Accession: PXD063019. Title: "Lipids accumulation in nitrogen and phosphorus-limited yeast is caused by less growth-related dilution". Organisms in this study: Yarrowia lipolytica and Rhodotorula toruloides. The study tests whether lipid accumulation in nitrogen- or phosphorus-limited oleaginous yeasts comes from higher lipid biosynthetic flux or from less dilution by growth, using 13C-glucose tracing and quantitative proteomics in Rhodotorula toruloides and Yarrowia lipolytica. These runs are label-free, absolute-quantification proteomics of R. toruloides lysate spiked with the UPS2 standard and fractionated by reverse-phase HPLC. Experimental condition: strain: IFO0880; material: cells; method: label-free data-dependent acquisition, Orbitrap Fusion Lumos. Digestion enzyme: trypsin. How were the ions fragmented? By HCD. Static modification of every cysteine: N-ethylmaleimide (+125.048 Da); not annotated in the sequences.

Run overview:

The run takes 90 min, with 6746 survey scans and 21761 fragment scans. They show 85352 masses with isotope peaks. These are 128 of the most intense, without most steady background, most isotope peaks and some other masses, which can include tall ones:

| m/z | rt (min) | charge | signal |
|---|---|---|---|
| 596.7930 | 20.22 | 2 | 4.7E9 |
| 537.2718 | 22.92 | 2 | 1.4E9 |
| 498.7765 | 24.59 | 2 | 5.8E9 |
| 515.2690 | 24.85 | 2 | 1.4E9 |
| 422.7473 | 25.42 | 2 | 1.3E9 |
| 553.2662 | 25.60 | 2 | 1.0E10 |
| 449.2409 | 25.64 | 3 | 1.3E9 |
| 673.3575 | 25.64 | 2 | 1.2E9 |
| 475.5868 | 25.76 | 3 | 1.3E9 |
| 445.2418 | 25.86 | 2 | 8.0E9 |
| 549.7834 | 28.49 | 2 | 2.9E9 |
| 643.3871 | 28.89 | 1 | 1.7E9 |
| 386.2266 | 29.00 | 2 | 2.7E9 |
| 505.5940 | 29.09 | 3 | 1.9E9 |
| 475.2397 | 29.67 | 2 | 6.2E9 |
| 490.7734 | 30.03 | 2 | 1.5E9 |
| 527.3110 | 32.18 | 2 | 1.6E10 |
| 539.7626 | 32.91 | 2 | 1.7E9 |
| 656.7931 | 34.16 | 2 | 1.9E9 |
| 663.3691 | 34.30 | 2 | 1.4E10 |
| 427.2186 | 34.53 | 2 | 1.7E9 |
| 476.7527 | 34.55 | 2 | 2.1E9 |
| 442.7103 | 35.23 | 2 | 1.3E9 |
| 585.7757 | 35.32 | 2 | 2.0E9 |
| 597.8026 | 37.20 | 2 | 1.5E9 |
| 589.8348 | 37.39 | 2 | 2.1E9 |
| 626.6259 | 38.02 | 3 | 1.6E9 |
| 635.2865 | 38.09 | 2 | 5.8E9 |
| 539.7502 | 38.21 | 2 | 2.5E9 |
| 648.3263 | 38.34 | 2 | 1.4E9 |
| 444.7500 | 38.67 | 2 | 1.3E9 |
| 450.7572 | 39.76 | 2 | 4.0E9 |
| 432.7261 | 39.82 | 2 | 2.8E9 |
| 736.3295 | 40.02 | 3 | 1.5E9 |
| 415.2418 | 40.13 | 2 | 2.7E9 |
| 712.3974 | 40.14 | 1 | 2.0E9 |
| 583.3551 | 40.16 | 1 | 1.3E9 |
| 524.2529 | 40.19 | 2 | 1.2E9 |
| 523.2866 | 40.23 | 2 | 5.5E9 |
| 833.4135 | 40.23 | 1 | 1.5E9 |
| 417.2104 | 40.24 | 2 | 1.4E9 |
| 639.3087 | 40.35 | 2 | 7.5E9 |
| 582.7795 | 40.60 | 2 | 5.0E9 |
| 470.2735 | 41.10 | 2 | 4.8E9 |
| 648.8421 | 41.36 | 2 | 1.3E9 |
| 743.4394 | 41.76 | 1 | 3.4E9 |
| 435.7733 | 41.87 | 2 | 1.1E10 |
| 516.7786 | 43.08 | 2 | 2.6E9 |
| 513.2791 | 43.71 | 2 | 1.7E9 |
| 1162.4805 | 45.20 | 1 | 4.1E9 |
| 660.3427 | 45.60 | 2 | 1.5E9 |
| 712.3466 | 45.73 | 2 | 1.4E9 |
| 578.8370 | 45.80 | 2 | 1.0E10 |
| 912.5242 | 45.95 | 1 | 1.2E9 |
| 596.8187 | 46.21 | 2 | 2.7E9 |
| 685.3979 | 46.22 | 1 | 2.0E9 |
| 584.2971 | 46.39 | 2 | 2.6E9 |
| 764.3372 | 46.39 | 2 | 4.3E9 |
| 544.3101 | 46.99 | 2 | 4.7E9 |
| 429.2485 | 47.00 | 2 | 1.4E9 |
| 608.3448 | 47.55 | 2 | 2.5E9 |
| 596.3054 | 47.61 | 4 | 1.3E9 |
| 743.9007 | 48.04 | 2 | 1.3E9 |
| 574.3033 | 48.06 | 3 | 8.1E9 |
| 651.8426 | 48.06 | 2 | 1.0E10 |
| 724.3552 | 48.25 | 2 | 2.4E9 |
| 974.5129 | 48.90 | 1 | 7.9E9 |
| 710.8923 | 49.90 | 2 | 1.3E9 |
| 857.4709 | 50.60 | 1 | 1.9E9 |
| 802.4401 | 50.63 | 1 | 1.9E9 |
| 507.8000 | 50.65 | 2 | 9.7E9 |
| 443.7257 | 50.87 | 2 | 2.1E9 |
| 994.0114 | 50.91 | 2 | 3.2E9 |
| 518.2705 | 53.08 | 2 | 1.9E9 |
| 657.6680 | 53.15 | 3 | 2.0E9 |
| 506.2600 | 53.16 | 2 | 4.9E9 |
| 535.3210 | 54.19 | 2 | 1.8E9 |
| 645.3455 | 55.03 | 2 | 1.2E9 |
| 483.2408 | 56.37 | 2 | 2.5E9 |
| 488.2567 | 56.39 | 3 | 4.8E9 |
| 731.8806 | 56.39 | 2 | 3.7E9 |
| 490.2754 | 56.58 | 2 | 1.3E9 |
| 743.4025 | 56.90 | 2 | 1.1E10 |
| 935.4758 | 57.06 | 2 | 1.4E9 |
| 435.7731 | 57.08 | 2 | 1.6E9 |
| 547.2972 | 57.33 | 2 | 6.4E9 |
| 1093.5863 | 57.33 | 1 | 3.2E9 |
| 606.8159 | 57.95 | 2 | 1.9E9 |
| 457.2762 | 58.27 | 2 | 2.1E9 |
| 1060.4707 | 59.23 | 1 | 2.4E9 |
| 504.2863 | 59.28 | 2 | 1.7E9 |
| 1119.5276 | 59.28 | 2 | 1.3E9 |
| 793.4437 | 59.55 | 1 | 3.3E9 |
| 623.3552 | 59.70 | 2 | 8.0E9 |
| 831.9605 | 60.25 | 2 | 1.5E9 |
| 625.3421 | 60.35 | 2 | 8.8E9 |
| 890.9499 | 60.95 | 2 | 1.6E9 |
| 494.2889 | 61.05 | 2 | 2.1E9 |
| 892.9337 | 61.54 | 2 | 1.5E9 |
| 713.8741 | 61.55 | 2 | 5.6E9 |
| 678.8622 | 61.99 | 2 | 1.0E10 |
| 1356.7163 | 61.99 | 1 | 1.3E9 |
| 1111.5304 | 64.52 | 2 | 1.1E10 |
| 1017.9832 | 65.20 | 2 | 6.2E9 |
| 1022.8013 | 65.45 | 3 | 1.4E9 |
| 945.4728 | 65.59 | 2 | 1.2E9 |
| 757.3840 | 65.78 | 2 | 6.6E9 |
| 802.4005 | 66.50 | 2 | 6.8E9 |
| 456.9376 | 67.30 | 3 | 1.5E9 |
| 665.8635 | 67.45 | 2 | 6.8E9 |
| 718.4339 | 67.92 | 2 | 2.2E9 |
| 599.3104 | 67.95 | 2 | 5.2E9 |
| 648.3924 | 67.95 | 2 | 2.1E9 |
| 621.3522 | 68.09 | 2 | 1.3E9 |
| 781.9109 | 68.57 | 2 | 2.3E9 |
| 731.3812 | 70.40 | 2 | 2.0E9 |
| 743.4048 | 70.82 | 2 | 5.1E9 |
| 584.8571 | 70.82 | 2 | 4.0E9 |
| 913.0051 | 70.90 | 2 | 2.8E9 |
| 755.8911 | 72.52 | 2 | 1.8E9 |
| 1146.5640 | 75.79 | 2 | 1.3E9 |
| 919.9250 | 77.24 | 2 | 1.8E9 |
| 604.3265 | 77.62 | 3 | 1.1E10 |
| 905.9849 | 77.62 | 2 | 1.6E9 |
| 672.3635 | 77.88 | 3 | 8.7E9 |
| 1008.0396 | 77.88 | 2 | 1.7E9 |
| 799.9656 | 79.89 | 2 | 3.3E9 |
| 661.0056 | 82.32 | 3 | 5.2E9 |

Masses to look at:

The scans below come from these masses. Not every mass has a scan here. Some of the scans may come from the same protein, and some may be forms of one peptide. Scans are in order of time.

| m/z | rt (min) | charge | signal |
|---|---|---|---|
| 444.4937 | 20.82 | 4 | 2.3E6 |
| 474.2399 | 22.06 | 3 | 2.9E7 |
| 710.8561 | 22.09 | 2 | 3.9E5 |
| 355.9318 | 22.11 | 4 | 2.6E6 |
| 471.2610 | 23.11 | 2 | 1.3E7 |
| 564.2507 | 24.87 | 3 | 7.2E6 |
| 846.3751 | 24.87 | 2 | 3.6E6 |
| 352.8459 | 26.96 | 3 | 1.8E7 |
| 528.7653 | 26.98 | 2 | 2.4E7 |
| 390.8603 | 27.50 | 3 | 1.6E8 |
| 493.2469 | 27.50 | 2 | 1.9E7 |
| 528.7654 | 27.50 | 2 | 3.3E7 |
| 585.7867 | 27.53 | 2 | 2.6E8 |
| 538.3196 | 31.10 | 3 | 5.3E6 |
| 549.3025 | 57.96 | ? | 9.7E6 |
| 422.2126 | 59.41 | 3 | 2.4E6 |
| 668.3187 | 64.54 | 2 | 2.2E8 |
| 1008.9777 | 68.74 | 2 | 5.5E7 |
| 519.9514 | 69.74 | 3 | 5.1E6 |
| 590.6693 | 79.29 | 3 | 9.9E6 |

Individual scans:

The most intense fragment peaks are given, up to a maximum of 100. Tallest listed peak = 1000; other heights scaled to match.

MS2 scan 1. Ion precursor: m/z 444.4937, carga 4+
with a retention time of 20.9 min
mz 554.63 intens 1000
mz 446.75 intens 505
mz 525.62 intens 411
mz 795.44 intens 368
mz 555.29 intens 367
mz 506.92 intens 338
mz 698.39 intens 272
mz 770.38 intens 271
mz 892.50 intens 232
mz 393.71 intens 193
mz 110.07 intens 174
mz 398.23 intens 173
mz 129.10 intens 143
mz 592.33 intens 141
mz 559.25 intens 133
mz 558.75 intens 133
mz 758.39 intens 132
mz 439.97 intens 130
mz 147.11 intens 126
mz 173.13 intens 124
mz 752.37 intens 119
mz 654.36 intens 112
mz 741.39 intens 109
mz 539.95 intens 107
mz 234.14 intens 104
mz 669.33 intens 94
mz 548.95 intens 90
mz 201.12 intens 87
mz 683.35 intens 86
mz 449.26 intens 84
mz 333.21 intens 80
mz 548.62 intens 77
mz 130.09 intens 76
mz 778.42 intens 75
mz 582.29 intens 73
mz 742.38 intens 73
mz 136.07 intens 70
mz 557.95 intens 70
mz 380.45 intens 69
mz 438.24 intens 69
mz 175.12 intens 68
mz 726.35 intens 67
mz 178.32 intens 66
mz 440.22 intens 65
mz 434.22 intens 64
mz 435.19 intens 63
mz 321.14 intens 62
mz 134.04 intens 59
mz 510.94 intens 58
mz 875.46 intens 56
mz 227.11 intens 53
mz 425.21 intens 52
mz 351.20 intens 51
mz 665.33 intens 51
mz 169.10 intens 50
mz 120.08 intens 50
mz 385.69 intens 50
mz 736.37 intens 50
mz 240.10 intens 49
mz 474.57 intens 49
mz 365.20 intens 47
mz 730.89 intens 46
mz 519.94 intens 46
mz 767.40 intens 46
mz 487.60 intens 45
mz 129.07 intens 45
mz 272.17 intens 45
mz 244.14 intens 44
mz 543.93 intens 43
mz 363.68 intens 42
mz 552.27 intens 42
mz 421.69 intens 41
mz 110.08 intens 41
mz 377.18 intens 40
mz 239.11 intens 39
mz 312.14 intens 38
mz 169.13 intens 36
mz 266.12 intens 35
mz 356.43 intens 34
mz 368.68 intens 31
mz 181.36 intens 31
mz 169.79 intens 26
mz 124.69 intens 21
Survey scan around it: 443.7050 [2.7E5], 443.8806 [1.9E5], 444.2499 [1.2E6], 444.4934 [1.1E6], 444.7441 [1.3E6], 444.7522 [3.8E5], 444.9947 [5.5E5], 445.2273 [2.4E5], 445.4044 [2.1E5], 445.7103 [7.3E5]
Annotation: y1-H2O = 129.10, y1-NH3 = 130.09, y1 = 147.11, a2 = 173.13, b2 = 201.12, y7 2+ = 398.23, y8-NH3 2+ = 438.24, y8 2+ = 446.75, y12 3+ = 449.26, y13 3+ = 487.60, y14 3+ = 525.62, y15 3+ = 554.63, b6-H2O = 665.33, b6 = 683.35, y6 = 698.39, y13 2+ = 730.89, y7-NH3 = 778.42, y7 = 795.44, y8-NH3 = 875.46, y8 = 892.50
Match: LSNDRPVTPPPRPSNK
Assignment confidence: 0.98

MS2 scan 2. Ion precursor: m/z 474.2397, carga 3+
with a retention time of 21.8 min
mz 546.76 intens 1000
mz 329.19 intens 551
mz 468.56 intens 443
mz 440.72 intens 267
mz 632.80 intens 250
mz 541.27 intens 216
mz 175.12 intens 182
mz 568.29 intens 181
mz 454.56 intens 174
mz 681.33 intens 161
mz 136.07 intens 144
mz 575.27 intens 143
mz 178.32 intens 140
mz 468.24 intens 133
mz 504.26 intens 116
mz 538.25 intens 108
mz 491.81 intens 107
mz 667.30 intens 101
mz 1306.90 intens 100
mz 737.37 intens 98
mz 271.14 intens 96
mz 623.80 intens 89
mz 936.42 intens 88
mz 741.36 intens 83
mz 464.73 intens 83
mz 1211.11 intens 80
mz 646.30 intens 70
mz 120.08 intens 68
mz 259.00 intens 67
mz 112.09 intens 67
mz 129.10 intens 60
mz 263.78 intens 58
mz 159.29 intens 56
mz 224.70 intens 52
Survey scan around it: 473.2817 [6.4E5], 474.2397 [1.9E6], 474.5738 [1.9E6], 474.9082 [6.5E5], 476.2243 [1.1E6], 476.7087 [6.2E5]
Annotation: R-NH3 immonium = 112.09, F immonium = 120.08, Y immonium = 136.07, y1 = 175.12, y5 2+ = 271.14, y3 = 329.19, b7 2+ = 440.72, parent-H2O 3+ = 468.24, parent-NH3 3+ = 468.56, b4 = 504.26, b9-NH3 2+ = 538.25, y5 = 541.27, b9 2+ = 546.76, y10 2+ = 568.29, b10 2+ = 575.27, b11 2+ = 623.80, y11 2+ = 632.80, b5 = 667.30, y7-NH3 = 737.37
Match: REAFYGRPDGPR
Assignment confidence: 0.99

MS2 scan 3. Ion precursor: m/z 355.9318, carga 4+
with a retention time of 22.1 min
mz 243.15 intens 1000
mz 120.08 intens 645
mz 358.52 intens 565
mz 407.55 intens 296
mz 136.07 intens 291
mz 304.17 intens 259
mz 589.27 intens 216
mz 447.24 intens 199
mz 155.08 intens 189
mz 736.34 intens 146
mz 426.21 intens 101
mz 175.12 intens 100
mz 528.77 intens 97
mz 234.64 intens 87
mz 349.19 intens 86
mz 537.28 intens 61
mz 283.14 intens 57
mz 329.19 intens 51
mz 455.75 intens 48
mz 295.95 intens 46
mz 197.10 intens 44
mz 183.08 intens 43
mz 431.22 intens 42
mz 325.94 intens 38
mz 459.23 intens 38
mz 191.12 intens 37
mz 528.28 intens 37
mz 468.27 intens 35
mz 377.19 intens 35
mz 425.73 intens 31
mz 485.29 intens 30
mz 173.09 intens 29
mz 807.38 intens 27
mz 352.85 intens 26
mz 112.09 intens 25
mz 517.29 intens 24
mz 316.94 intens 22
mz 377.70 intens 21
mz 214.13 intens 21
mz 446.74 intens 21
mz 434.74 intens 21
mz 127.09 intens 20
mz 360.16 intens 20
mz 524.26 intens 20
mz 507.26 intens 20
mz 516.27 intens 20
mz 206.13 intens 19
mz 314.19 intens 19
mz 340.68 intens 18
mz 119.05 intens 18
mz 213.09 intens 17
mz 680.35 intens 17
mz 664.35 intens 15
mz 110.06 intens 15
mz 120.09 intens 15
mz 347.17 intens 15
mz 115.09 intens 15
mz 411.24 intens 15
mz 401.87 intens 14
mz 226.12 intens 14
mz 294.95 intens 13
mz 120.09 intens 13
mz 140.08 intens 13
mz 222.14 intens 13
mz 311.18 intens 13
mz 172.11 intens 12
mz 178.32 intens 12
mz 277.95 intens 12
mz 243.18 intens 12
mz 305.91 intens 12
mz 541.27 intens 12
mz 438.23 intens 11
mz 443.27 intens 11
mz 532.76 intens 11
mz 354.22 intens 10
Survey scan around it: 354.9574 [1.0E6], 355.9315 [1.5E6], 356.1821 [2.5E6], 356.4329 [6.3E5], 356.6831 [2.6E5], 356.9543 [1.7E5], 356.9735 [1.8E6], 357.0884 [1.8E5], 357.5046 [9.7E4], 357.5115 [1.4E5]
Annotation: R-NH3 immonium = 112.09, F immonium = 120.08, int GP-CO = 127.09, Y immonium = 136.07, int GP = 155.08, a2 = 173.09, y1 = 175.12, b2-H2O = 183.08, y3-NH3 2+ = 206.13, int PD = 213.09, int GR = 214.13, y4-NH3 2+ = 234.64, y4 2+ = 243.15, y8 3+ = 304.17, y10 4+ = 305.91, int GRP = 311.18, y2-NH3 = 314.19, y6-NH3 2+ = 340.68, y6 2+ = 349.19, y9 3+ = 358.52, int YGR = 377.19, y10 3+ = 407.55, y3-NH3 = 411.24, int GRPD = 426.21, y11 3+ = 431.22, y8-H2O 2+ = 446.74, y8-NH3 2+ = 447.24, y8 2+ = 455.75, y4-NH3 = 468.27, y4 = 485.29, int FYGR = 524.26, y9-H2O 2+ = 528.28, y9-NH3 2+ = 528.77, y9 2+ = 537.28, y6-NH3 = 680.35
Match: EAFYGRPDGPRR
Assignment confidence: 0.95

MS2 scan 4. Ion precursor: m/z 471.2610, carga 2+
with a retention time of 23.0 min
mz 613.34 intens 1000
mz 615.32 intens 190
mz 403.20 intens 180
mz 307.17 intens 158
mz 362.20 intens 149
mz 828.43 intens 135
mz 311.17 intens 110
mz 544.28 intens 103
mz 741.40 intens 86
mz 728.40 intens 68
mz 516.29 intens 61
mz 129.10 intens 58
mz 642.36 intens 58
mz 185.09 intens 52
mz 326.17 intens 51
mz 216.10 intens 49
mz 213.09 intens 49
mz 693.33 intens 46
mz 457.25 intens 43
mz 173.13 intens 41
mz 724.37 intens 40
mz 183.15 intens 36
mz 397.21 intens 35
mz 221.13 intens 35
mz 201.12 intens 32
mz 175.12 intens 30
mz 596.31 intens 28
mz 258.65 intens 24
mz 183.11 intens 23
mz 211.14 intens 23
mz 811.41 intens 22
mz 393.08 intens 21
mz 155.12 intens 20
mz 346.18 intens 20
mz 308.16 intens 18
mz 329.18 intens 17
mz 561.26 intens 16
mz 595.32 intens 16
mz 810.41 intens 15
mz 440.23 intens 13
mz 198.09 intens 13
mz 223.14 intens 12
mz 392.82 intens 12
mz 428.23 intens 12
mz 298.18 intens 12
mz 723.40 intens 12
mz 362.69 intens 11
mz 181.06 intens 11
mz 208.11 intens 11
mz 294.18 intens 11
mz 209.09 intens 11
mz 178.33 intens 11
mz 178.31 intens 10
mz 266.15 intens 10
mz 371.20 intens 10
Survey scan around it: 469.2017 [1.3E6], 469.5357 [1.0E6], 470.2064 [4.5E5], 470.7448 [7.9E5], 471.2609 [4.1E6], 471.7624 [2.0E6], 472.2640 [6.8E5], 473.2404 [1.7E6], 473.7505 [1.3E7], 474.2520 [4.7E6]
Annotation: a2 = 173.13, y1 = 175.12, b2-H2O = 183.11, int PI-CO = 183.15, int SQ-H2O = 198.09, b2 = 201.12, int PI = 211.14, int SQ = 216.10, y5 2+ = 258.65, y6 2+ = 307.17, b3-H2O = 311.17, b3 = 329.18, y3 = 346.18, y7-NH3 2+ = 362.69, y7 2+ = 371.20, y4 = 403.20, y5 = 516.29, y6-NH3 = 596.31, y6 = 613.34, y7-NH3 = 724.37, y7 = 741.40, y8-H2O = 810.41, y8 = 828.43
Match: ISQPIGGNR
Assignment confidence: 0.99
Looks chimeric with: DPIASPNAR/2 at m/z 470.75, with b2 = 213.09, b3 = 326.17, b4 = 397.21, y4 = 457.25, y5 = 544.28, y6 = 615.32, y7 = 728.40

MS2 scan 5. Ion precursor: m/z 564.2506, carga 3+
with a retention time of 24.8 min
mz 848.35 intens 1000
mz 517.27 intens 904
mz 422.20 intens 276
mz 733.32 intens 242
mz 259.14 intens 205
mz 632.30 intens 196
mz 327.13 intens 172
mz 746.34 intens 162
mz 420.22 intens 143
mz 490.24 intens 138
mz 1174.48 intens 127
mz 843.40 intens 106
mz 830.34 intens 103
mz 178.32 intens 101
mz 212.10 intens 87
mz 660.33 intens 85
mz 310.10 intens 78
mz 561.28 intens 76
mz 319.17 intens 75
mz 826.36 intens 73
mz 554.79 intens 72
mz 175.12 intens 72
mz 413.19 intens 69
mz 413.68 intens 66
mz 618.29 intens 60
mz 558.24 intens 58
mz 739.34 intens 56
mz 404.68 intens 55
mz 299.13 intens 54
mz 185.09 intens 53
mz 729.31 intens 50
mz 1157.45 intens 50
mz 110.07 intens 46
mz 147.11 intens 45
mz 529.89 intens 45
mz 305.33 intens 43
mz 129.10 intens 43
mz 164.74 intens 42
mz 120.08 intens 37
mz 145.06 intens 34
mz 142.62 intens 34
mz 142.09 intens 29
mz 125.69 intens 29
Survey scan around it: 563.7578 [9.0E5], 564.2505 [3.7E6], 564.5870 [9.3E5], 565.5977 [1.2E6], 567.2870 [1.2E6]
Annotation: F immonium = 120.08, int SG = 145.06, y1 = 175.12, int PN = 212.10, y5 2+ = 259.14, y3 = 319.17, int DPN = 327.13, y8-H2O 2+ = 413.19, y8-NH3 2+ = 413.68, y4 = 420.22, y8 2+ = 422.20, b4 = 490.24, y5 = 517.27, parent-H2O 3+ = 558.24, b5 = 561.28, b6 = 618.29, y6 = 632.30, y7-NH3 = 729.31, b7 = 733.32, y7 = 746.34, y8-NH3 = 826.36, b8-H2O = 830.34, y8 = 843.40, b8 = 848.35, b11-NH3 = 1157.45, b11 = 1174.48
Match: ARFDAGDDPNDPTSGR
Assignment confidence: 0.99

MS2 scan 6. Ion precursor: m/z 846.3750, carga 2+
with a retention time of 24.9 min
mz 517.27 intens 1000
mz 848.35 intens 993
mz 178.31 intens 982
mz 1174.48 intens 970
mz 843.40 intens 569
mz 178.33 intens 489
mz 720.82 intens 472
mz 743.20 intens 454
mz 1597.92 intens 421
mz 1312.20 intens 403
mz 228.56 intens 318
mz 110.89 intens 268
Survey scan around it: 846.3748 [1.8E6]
Annotation: y5 = 517.27, y8 = 843.40, b8 = 848.35, b11 = 1174.48
Match: ARFDAGDDPNDPTSGR with an M+1 precursor
Assignment confidence: 0.60
Runners-up: anything else - 0.40

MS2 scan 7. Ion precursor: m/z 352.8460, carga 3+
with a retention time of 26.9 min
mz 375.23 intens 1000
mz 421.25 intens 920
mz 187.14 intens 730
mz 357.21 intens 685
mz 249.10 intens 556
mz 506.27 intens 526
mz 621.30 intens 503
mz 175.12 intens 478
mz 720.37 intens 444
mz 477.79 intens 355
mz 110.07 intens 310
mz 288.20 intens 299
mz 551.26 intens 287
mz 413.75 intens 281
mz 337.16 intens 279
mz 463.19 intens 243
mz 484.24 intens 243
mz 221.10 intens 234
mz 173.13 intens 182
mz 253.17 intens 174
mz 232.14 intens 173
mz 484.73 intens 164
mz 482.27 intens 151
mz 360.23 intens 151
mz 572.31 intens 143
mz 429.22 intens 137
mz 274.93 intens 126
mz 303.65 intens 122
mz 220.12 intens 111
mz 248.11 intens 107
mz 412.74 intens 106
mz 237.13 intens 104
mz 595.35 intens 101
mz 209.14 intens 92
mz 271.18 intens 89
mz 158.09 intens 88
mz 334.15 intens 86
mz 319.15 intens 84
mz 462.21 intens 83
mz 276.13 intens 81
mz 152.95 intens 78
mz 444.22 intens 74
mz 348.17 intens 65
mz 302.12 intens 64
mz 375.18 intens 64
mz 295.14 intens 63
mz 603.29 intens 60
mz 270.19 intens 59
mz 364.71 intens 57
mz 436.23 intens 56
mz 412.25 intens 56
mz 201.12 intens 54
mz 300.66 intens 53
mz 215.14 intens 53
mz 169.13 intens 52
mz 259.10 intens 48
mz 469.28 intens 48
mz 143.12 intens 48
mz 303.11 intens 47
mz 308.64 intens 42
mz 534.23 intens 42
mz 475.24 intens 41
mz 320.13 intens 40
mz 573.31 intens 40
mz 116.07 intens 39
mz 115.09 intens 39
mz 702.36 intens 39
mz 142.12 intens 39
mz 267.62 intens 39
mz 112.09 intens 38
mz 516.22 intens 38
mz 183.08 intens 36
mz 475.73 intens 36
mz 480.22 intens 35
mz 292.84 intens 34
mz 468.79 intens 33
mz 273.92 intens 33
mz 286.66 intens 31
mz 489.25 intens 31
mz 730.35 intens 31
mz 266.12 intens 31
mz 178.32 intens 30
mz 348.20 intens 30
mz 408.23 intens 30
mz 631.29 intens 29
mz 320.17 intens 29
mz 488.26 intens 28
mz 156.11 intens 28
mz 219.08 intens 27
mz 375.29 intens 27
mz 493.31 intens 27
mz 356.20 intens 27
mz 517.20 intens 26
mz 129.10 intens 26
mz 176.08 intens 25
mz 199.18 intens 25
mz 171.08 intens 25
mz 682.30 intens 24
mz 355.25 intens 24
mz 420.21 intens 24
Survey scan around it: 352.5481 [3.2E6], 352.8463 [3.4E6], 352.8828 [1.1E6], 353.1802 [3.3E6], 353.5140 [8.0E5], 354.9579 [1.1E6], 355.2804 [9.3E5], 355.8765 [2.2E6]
Annotation: H immonium = 110.07, R-NH3 immonium = 112.09, y1-NH3 = 158.09, int SI-CO = 173.13, y1 = 175.12, b2-NH3 = 183.08, int SI = 201.12, int HV-CO = 209.14, int MS = 219.08, int HV = 237.13, int QH = 266.12, b5-NH3 2+ = 267.62, y2-H2O = 270.19, y2-NH3 = 271.18, b5 2+ = 276.13, y2 = 288.20, b3-H2O = 319.15, b3-NH3 = 320.13, b3 = 337.16, y3 = 375.23, a4 = 408.23, y7-H2O 2+ = 420.21, y7 2+ = 429.22, b4 = 436.23, int QHVD = 480.22, y8-H2O 2+ = 484.24, y8-NH3 2+ = 484.73, y4-H2O = 488.26, y4-NH3 = 489.25, y4 = 506.27, b5-NH3 = 534.23, b5 = 551.26, y5-H2O = 603.29, y5 = 621.30, b6 = 682.30, y6-H2O = 702.36, y6 = 720.37
Match: AQHVDMSIR
Assignment confidence: 0.99

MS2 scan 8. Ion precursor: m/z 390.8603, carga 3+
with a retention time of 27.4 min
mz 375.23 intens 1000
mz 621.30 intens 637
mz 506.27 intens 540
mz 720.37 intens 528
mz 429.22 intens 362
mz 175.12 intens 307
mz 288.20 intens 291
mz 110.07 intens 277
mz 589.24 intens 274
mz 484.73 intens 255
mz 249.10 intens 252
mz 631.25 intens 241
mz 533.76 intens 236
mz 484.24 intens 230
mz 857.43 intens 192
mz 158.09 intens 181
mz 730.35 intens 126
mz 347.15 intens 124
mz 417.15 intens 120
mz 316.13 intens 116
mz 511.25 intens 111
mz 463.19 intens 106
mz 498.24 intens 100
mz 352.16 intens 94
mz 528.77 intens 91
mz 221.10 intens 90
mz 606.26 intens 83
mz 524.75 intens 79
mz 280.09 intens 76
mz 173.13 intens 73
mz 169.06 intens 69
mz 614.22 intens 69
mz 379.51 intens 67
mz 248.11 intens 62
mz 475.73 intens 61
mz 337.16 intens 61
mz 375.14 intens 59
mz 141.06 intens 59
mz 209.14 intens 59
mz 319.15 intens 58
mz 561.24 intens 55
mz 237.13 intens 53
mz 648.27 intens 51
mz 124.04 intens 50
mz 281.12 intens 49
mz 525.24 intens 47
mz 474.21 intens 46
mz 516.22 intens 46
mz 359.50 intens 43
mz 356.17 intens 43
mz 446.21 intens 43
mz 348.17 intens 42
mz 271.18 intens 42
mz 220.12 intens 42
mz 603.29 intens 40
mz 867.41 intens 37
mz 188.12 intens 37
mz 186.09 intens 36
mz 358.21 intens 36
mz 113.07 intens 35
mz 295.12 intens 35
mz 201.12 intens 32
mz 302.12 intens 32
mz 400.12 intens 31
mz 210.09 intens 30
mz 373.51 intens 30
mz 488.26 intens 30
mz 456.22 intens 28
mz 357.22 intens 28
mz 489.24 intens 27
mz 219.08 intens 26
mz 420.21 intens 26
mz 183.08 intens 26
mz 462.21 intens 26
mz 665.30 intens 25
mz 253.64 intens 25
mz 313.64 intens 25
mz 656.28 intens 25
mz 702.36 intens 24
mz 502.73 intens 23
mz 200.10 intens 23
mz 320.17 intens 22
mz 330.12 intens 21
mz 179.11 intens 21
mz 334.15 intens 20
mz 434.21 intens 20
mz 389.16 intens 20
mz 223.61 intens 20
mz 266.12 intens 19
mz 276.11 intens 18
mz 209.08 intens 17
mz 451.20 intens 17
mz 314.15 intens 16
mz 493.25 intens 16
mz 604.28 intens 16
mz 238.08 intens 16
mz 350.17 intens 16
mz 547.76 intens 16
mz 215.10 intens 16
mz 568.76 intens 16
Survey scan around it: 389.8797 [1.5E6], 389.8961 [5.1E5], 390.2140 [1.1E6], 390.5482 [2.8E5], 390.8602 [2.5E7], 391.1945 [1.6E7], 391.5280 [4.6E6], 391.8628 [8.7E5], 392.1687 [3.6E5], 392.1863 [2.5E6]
Relative to scan 7, the neutral mass is about 114.04 Da heavier. Recurring here: that scan's y1, y2, y3, y4, y5, y6 and y7 2+. Moved by the same mass: scan 7's b3 to 451.20 (b4 here), b5 to 665.30 (b6 here).
Annotation: H immonium = 110.07, a2 = 158.09, b2-NH3 = 169.06, int SI-CO = 173.13, y1 = 175.12, y3-H2O 2+ = 179.11, b2 = 186.09, y3 2+ = 188.12, int AQ = 200.10, int SI = 201.12, int HV-CO = 209.14, int VD = 215.10, int MS = 219.08, int HV = 237.13, y4 2+ = 253.64, int QH = 266.12, y2-NH3 = 271.18, y2 = 288.20, b3 = 314.15, int AQH = 337.16, int HVD = 352.16, y3-H2O = 357.22, y3-NH3 = 358.21, y3 = 375.23, y7-H2O 2+ = 420.21, y7 2+ = 429.22, b4 = 451.20, y8-H2O 2+ = 484.24, y8-NH3 2+ = 484.73, y4-H2O = 488.26, y4-NH3 = 489.24, y8 2+ = 493.25, y4 = 506.27, y9 2+ = 528.77, y5-H2O = 603.29, y5-NH3 = 604.28, y5 = 621.30, b6-NH3 = 648.27, b6 = 665.30, y6-H2O = 702.36, y6 = 720.37, y7 = 857.43
Match: NAQHVDMSIR
Assignment confidence: 0.99

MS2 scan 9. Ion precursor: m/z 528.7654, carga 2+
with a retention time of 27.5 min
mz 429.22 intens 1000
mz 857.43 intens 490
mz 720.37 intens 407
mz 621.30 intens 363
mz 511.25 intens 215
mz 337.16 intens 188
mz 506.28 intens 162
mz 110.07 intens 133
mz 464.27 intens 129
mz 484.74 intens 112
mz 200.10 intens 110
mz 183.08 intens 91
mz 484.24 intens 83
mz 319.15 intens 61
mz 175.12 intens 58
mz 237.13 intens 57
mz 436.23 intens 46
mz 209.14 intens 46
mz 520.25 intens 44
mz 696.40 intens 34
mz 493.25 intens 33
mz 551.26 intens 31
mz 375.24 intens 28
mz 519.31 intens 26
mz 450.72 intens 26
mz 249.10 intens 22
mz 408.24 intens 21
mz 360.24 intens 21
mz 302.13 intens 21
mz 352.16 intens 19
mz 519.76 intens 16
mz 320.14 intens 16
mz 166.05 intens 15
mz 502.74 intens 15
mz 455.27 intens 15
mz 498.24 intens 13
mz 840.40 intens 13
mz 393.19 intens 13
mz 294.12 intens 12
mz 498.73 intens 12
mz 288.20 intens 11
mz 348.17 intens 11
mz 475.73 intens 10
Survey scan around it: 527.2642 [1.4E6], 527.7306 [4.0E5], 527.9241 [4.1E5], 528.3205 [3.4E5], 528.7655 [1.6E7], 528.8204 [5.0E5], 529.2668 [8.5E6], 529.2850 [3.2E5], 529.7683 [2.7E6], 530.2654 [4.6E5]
The same neutral mass as scan 7, at another charge. Recurring here: scan 7's b5, y1, y2, y3, y4, y5, y6 and y7 2+.
Annotation: H immonium = 110.07, y1 = 175.12, b2-NH3 = 183.08, b2 = 200.10, int HV-CO = 209.14, int HV = 237.13, y2 = 288.20, b3-H2O = 319.15, b3-NH3 = 320.14, b3 = 337.16, int HVD = 352.16, y3 = 375.24, a4 = 408.24, y7 2+ = 429.22, b4 = 436.23, y8-H2O 2+ = 484.24, y8-NH3 2+ = 484.74, y8 2+ = 493.25, y4 = 506.28, parent-H2O 2+ = 519.76, parent-NH3 2+ = 520.25, b5 = 551.26, y5 = 621.30, y6 = 720.37, y7-NH3 = 840.40, y7 = 857.43
Match: AQHVDMSIR
Assignment confidence: 0.99

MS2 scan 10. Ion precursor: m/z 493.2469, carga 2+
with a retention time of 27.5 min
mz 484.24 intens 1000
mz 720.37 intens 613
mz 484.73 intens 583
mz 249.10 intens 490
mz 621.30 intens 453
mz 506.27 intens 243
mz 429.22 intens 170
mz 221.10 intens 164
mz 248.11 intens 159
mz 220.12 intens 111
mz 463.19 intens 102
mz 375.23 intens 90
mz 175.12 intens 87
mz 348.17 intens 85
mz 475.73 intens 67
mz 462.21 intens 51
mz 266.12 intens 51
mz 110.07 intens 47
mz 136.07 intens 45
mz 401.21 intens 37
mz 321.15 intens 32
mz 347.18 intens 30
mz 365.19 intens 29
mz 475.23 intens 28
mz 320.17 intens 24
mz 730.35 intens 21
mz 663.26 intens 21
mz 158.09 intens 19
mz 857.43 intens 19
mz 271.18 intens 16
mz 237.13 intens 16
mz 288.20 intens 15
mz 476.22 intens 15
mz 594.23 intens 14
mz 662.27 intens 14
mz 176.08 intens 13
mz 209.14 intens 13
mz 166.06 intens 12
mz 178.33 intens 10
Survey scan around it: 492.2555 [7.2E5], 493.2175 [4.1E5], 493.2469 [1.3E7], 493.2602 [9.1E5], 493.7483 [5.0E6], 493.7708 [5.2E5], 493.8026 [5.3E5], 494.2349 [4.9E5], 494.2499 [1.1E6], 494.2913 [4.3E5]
Against scan 7, the neutral mass is about 71.04 Da lighter. Shared peaks include scan 7's y1, y2, y3, y4, y5, y6 and y7 2+. Shifted by that mass: that scan's b3 to 266.12 (b2 here), b4 to 365.19 (b3 here).
Annotation: H immonium = 110.07, y1-NH3 = 158.09, y1 = 175.12, int HV-CO = 209.14, int HV = 237.13, b2-H2O = 248.11, b2-NH3 = 249.10, b2 = 266.12, y2-NH3 = 271.18, y2 = 288.20, b3-H2O = 347.18, b3-NH3 = 348.17, b3 = 365.19, y3 = 375.23, y7 2+ = 429.22, b4-H2O = 462.21, b4-NH3 = 463.19, parent-H2O 2+ = 484.24, parent-NH3 2+ = 484.73, y4 = 506.27, b5-NH3 = 594.23, y5 = 621.30, y6 = 720.37, y7 = 857.43
Match: QHVDMSIR
Assignment confidence: 0.99

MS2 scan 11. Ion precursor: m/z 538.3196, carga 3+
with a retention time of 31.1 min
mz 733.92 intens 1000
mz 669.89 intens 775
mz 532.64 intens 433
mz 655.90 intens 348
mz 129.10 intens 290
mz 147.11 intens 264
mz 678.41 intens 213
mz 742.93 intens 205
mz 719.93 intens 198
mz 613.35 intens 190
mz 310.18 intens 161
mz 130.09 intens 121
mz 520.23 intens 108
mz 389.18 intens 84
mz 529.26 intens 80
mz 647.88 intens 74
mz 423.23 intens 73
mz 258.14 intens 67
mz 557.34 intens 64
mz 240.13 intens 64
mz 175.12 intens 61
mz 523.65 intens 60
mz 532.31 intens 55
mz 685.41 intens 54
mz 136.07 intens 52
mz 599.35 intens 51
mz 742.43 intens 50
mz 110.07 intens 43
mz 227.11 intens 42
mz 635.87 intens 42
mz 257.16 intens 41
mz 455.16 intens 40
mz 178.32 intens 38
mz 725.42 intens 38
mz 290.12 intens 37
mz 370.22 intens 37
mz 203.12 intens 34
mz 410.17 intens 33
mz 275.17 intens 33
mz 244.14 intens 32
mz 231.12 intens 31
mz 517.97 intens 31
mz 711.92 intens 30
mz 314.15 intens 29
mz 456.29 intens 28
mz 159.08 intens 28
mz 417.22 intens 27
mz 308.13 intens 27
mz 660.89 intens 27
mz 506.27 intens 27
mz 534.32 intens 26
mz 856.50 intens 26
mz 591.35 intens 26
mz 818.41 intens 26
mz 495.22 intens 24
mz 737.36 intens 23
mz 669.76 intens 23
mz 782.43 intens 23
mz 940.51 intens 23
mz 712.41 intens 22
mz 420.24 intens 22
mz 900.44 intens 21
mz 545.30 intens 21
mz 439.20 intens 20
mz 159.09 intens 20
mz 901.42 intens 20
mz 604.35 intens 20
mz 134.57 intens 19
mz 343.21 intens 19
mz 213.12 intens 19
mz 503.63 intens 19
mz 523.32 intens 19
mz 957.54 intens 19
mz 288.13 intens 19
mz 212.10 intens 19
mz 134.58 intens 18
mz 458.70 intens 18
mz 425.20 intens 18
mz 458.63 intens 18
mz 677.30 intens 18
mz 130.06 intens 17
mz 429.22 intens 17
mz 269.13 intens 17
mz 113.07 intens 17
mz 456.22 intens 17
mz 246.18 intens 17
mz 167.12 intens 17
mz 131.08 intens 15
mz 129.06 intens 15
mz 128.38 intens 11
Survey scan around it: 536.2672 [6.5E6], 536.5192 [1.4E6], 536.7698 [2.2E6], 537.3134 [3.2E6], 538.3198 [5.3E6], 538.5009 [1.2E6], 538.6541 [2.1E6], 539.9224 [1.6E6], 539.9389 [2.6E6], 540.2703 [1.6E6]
Annotation: y1-H2O = 129.10, y1-NH3 = 130.09, int TG-CO = 131.08, y1 = 147.11, int TG = 159.08, b2-NH3 = 227.11, b2 = 244.14, y2-H2O = 257.16, y2-NH3 = 258.14, y2 = 275.17, b3 = 343.21, b7-H2O 2+ = 370.22, y8-NH3 2+ = 420.24, b4 = 456.29, parent-H2O 3+ = 532.31, parent-NH3 3+ = 532.64, b10 2+ = 534.32, b5 = 557.34, b12-H2O 2+ = 604.35, b12 2+ = 613.35, y12 2+ = 635.87, b13-H2O 2+ = 660.89, b13 2+ = 669.89, y13 2+ = 685.41, b14-NH3 2+ = 725.42, b14 2+ = 733.92, y8 = 856.50, y9-NH3 = 940.51, y9 = 957.54
Match: SRVITVTGPRGTLQK
Assignment confidence: 0.99

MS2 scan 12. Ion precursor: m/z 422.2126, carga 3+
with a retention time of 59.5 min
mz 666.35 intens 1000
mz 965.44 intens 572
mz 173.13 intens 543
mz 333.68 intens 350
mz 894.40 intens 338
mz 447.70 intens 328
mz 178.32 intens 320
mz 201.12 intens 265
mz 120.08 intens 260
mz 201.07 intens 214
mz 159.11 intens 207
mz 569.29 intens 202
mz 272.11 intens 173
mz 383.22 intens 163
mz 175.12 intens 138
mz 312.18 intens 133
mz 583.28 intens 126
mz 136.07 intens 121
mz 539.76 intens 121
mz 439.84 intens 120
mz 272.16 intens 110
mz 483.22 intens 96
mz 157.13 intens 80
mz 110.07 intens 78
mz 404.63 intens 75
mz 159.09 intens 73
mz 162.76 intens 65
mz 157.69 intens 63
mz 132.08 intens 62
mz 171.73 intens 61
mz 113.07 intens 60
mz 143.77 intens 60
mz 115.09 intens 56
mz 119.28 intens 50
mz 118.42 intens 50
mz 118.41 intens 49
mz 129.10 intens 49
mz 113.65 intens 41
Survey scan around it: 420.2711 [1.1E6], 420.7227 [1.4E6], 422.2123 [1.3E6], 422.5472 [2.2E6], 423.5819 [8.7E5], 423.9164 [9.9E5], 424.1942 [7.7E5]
Annotation: H immonium = 110.07, W immonium = 159.09, a2 = 159.11, int SL-CO = 173.13, y1 = 175.12, int SL = 201.12, int SLA = 272.16, y2 = 312.18, y5 2+ = 333.68, y3 = 383.22, y6 2+ = 447.70, y7 2+ = 483.22, y8 2+ = 539.76, y4 = 569.29, y9 2+ = 583.28, y5 = 666.35, y6 = 894.40, y7 = 965.44
Match: VSLACPWAHR
Assignment confidence: 0.99

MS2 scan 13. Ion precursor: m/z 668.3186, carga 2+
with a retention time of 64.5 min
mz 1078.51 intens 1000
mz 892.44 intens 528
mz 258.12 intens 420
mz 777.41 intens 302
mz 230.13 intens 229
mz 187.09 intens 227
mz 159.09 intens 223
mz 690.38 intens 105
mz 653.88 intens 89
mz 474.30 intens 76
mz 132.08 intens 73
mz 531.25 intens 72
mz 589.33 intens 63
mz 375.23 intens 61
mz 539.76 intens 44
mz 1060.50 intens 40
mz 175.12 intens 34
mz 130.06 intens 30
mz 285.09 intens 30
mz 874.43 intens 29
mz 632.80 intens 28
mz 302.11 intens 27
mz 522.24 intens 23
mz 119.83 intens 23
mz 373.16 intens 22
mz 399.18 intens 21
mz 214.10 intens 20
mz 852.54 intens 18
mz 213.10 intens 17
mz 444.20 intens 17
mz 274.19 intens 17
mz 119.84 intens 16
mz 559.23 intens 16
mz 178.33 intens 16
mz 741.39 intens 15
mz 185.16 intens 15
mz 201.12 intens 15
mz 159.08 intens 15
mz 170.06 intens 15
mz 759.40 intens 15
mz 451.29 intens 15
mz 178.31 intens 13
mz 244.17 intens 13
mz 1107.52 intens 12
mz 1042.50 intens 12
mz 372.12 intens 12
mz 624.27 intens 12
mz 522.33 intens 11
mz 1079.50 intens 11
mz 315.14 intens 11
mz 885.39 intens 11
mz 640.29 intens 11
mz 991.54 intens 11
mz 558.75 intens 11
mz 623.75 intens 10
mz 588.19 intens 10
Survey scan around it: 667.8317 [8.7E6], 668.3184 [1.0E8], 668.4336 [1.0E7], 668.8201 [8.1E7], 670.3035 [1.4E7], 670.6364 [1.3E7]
Annotation: W immonium = 159.09, y1 = 175.12, int VT = 201.12, a2 = 230.13, b2 = 258.12, y2 = 274.19, int WD = 302.11, int WW = 373.16, y3 = 375.23, b3 = 444.20, y4 = 474.30, y9-NH3 2+ = 531.25, y9 2+ = 539.76, b4 = 559.23, y5 = 589.33, y10 2+ = 632.80, y6 = 690.38, y7-H2O = 759.40, y7 = 777.41, y8-H2O = 874.43, y8 = 892.44, y9-H2O = 1060.50, y9 = 1078.51
Match: AWWDSTDVTVR
Assignment confidence: 0.99

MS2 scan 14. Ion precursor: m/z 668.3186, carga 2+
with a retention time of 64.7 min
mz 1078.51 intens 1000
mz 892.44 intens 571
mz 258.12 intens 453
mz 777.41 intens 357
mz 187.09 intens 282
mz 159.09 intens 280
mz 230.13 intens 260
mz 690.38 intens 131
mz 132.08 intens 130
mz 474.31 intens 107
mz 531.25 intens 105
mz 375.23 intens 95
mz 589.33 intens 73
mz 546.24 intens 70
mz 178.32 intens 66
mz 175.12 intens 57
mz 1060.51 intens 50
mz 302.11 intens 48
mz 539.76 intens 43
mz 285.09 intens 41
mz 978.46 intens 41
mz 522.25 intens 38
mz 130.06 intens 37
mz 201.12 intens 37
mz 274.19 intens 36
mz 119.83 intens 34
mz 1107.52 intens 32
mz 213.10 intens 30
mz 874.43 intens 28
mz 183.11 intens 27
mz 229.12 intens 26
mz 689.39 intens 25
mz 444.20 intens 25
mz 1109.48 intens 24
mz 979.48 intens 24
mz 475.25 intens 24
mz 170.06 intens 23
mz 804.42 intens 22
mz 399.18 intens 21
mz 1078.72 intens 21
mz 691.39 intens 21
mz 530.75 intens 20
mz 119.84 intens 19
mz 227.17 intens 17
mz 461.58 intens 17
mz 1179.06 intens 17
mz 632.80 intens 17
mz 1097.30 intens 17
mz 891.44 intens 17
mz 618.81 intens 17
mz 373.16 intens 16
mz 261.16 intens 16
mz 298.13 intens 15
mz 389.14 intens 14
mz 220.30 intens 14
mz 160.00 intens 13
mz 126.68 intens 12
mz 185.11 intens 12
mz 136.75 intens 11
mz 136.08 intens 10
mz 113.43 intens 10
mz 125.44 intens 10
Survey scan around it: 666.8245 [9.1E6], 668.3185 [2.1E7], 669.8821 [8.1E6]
The same precursor as scan 13 and at about the same time. The peaks in common include that scan's y4, y5, y6, y7, y8, y9, y9 2+ and y10 2+.
Annotation: W immonium = 159.09, y1 = 175.12, int VT-H2O = 183.11, int VT = 201.12, a2 = 230.13, b2 = 258.12, y2 = 274.19, int WD = 302.11, y3 = 375.23, int WDS = 389.14, b3 = 444.20, y4 = 474.31, y9-H2O 2+ = 530.75, y9-NH3 2+ = 531.25, y9 2+ = 539.76, y5 = 589.33, y10 2+ = 632.80, y6 = 690.38, y7 = 777.41, y8-H2O = 874.43, y8 = 892.44, y9-H2O = 1060.51, y9 = 1078.51
Match: AWWDSTDVTVR
Assignment confidence: 0.99

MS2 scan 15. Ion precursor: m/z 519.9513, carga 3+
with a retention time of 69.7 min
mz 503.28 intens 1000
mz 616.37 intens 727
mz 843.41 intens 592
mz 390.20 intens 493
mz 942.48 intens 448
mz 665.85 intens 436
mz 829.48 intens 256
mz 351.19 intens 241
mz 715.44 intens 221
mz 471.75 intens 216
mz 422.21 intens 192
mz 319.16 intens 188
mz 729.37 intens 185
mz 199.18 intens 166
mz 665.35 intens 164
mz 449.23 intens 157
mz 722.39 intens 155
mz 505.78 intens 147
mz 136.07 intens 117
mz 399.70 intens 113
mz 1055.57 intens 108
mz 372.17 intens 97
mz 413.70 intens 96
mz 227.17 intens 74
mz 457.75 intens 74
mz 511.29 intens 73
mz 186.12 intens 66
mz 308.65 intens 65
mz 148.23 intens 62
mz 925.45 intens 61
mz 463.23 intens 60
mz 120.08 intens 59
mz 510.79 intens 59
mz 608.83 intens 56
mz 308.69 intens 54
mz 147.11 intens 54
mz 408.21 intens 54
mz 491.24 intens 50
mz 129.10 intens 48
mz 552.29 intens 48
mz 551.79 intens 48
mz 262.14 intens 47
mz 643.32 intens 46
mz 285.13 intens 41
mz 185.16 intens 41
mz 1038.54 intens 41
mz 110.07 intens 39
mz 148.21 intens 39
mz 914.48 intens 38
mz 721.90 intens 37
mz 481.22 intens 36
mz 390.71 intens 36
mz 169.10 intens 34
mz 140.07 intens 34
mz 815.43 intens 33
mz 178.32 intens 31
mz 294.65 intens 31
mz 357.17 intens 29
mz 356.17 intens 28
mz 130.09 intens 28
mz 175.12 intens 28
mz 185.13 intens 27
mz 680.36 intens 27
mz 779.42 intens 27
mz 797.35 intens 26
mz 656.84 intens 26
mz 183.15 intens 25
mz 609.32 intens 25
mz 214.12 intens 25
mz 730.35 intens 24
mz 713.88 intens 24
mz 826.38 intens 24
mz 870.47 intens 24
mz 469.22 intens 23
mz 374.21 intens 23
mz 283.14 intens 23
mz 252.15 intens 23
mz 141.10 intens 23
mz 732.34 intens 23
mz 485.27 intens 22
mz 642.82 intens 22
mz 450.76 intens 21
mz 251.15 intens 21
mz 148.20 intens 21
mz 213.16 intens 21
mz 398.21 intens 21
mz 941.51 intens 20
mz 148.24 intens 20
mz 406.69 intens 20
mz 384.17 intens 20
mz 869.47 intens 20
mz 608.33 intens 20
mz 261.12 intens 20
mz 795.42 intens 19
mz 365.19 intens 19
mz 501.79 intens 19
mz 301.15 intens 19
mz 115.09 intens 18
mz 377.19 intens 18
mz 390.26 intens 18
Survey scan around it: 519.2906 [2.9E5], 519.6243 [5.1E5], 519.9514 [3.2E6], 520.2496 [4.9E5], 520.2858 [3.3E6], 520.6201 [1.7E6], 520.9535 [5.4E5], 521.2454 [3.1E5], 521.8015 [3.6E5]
Annotation: H immonium = 110.07, F immonium = 120.08, y1-H2O = 129.10, y1-NH3 = 130.09, Y immonium = 136.07, y1 = 147.11, int IA = 185.13, int VI-CO = 185.16, int NV-CO = 186.12, int II-CO = 199.18, int VI = 213.16, int NV = 214.12, int II = 227.17, y5 2+ = 252.15, y2 = 262.14, int HF = 285.13, y3-H2O = 301.15, b5 2+ = 308.65, y6 2+ = 308.69, y3 = 319.16, int AHF = 356.17, b6 2+ = 365.19, b3 = 372.17, y4 = 390.20, b7-NH3 2+ = 413.70, b7 2+ = 422.21, b8-NH3 2+ = 463.23, b8 2+ = 471.75, y5-H2O = 485.27, y5 = 503.28, y6 = 616.37, y7 = 715.44, b6 = 729.37, a7 = 815.43, b7-NH3 = 826.38, y8 = 829.48, b7 = 843.41, a8 = 914.48, b8-NH3 = 925.45, b8 = 942.48, b9-NH3 = 1038.54, b9 = 1055.57
Match: YAHFPINVIIAGDK
Assignment confidence: 0.99

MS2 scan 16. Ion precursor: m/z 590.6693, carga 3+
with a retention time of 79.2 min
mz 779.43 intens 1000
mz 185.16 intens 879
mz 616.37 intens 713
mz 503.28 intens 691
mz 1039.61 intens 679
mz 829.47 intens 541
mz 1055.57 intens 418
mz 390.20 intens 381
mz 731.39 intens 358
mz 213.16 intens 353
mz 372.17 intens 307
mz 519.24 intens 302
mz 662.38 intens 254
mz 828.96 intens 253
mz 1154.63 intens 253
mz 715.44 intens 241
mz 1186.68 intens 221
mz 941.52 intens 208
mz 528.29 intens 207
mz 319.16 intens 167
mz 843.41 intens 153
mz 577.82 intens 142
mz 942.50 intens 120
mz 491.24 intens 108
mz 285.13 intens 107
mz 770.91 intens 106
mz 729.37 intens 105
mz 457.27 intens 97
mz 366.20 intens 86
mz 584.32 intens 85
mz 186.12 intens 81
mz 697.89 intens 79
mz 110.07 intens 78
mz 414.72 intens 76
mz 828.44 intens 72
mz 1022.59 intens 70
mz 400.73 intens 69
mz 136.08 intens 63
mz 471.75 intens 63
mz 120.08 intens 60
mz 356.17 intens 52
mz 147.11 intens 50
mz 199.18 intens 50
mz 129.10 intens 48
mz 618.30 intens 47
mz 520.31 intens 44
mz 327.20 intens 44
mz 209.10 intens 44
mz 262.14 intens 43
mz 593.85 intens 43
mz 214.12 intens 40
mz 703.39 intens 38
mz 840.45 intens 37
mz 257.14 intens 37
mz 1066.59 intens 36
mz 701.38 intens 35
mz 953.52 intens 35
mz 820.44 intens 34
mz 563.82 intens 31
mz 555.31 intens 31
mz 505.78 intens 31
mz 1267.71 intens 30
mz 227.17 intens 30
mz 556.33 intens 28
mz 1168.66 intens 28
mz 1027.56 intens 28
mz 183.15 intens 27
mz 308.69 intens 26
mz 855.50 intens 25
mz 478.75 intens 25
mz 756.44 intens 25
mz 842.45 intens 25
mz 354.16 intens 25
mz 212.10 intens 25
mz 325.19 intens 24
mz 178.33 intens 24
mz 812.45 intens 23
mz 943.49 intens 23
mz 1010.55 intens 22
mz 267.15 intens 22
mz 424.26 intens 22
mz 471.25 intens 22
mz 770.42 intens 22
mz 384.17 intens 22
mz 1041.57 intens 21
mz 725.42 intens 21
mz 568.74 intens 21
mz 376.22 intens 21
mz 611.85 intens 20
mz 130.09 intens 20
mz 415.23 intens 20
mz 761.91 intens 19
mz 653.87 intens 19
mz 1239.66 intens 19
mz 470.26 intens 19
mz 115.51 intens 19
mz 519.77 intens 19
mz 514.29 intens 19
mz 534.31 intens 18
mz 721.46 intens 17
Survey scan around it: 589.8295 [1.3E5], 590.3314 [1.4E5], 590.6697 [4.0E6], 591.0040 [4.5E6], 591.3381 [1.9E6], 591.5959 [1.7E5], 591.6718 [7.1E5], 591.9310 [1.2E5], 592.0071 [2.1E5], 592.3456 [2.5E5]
Relative to scan 15, this peptide measures about 212.15 Da heavier. Shared peaks include scan 15's y2, y3, y4, y5, y6, y6 2+, y7 and y8. Moved by the same mass, divided by the ion's charge: that scan's b3 to 584.32 (b5 here), b5 2+ to 414.72 (b7 2+ here), b6 to 941.52 (b8 here), b7 to 1055.57 (b9 here), b7 2+ to 528.29 (b9 2+ here).
Annotation: H immonium = 110.07, F immonium = 120.08, y1-H2O = 129.10, y1-NH3 = 130.09, Y immonium = 136.08, y1 = 147.11, a2 = 185.16, int NV-CO = 186.12, int II-CO = 199.18, int AH = 209.10, b2 = 213.16, int NV = 214.12, int II = 227.17, int HF-CO = 257.14, y2 = 262.14, int HF = 285.13, y6 2+ = 308.69, y3 = 319.16, int PIN = 325.19, int INV = 327.20, int AHF = 356.17, b6 2+ = 366.20, int YAH = 372.17, b3 = 376.22, y4 = 390.20, b7 2+ = 414.72, int PINV = 424.26, y5 = 503.28, int YAHF = 519.24, b9-NH3 2+ = 519.77, y10 2+ = 520.31, b9 2+ = 528.29, a5 = 556.33, b10 2+ = 577.82, b5 = 584.32, y11 2+ = 593.85, y6 = 616.37, y12-NH3 2+ = 653.87, y12 2+ = 662.38, y13 2+ = 697.89, a6 = 703.39, y7 = 715.44, b6 = 731.39, y14-H2O 2+ = 770.42, y14-NH3 2+ = 770.91, y14 2+ = 779.43, b15 2+ = 812.45, y15-NH3 2+ = 820.44, b7 = 828.44, y15 2+ = 828.96, y8 = 829.47, b8 = 941.52, y10-NH3 = 1022.59, y10 = 1039.61, b9 = 1055.57, b10 = 1154.63, y11 = 1186.68
Match: LVYAHFPINVIIAGDK
Assignment confidence: 0.99

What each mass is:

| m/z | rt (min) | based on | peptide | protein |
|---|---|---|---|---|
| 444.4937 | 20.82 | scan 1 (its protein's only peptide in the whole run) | LSNDRPVTPPPRPSNK | Uncharacterized protein (A0A0K3CSG2) (rests on one peptide) |
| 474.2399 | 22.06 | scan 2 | REAFYGRPDGPR | BY PROTMAP: gi|472586985|gb|EMS24484.1| phosphatase activator [Rhodosporidium toruloides NP11] gi|647394830|emb|CDR36064.1| RHTO0S01e13410g1_1 [Rhodosporidium toruloides] (A0A0K3CDQ1) |
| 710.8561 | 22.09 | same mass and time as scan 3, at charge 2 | EAFYGRPDGPRR | BY PROTMAP: gi|472586985|gb|EMS24484.1| phosphatase activator [Rhodosporidium toruloides NP11] gi|647394830|emb|CDR36064.1| RHTO0S01e13410g1_1 [Rhodosporidium toruloides] (A0A0K3CDQ1) |
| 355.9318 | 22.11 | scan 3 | EAFYGRPDGPRR | BY PROTMAP: gi|472586985|gb|EMS24484.1| phosphatase activator [Rhodosporidium toruloides NP11] gi|647394830|emb|CDR36064.1| RHTO0S01e13410g1_1 [Rhodosporidium toruloides] (A0A0K3CDQ1) |
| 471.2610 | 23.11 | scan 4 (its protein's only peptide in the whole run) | ISQPIGGNR | protein-tyrosine-phosphatase (A0A0K3CGE1) (rests on one peptide) |
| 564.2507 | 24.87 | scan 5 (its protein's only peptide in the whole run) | ARFDAGDDPNDPTSGR | RHTO0S28e01860g1_1 (A0A061BRG6) (rests on one peptide) |
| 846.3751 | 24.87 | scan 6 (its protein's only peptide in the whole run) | ARFDAGDDPNDPTSGR with an M+1 precursor (uncertain) | RHTO0S28e01860g1_1 (A0A061BRG6), if the peptide is right (rests on one peptide) |
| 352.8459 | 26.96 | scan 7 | AQHVDMSIR | BY PROTMAP: gi|647397136|emb|CDR39931.1| RHTO0S04e12200g1_1 [Rhodosporidium toruloides] (A0A0K3CJT5) |
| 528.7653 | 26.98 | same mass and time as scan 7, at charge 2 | AQHVDMSIR | BY PROTMAP: gi|647397136|emb|CDR39931.1| RHTO0S04e12200g1_1 [Rhodosporidium toruloides] (A0A0K3CJT5) |
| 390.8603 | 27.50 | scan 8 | NAQHVDMSIR | BY PROTMAP: gi|647397136|emb|CDR39931.1| RHTO0S04e12200g1_1 [Rhodosporidium toruloides] (A0A0K3CJT5) |
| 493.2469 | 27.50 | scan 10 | QHVDMSIR | BY PROTMAP: gi|647397136|emb|CDR39931.1| RHTO0S04e12200g1_1 [Rhodosporidium toruloides] (A0A0K3CJT5) |
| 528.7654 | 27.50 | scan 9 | AQHVDMSIR | BY PROTMAP: gi|647397136|emb|CDR39931.1| RHTO0S04e12200g1_1 [Rhodosporidium toruloides] (A0A0K3CJT5) |
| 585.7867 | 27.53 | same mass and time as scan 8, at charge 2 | NAQHVDMSIR | BY PROTMAP: gi|647397136|emb|CDR39931.1| RHTO0S04e12200g1_1 [Rhodosporidium toruloides] (A0A0K3CJT5) |
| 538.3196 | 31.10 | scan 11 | SRVITVTGPRGTLQK | BY PROTMAP: gi|647397136|emb|CDR39931.1| RHTO0S04e12200g1_1 [Rhodosporidium toruloides] (A0A0K3CJT5) |
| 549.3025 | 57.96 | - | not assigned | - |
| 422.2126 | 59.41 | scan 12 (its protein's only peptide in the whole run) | VSLACPWAHR | Glutathione-S-transferase (A0A0K3CPH2) (rests on one peptide) |
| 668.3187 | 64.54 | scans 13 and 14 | AWWDSTDVTVR | BY PROTMAP: gi|472586985|gb|EMS24484.1| phosphatase activator [Rhodosporidium toruloides NP11] gi|647394830|emb|CDR36064.1| RHTO0S01e13410g1_1 [Rhodosporidium toruloides] (A0A0K3CDQ1) |
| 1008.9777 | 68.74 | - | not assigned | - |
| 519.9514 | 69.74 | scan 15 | YAHFPINVIIAGDK | BY PROTMAP: gi|647397136|emb|CDR39931.1| RHTO0S04e12200g1_1 [Rhodosporidium toruloides] (A0A0K3CJT5) |
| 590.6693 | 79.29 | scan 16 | LVYAHFPINVIIAGDK | BY PROTMAP: gi|647397136|emb|CDR39931.1| RHTO0S04e12200g1_1 [Rhodosporidium toruloides] (A0A0K3CJT5) |

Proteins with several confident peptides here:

- Scans 2, 3, 13 and 14: 3 peptides of BY PROTMAP: gi|472586985|gb|EMS24484.1| phosphatase activator [Rhodosporidium toruloides NP11] gi|647394830|emb|CDR36064.1| RHTO0S01e13410g1_1 [Rhodosporidium toruloides] (FGENESH: predicted gene_2.311, A0A0K3CDQ1). These scans cover residues 83-95 and 287-297 of its 316 residues.
- Scans 7, 8, 9, 10, 11, 15 and 16: 6 peptides of BY PROTMAP: gi|647397136|emb|CDR39931.1| RHTO0S04e12200g1_1 [Rhodosporidium toruloides] (FGENESH: predicted gene_8.481, A0A0K3CJT5). These scans cover residues 22-46 and 100-115 of its 200 residues.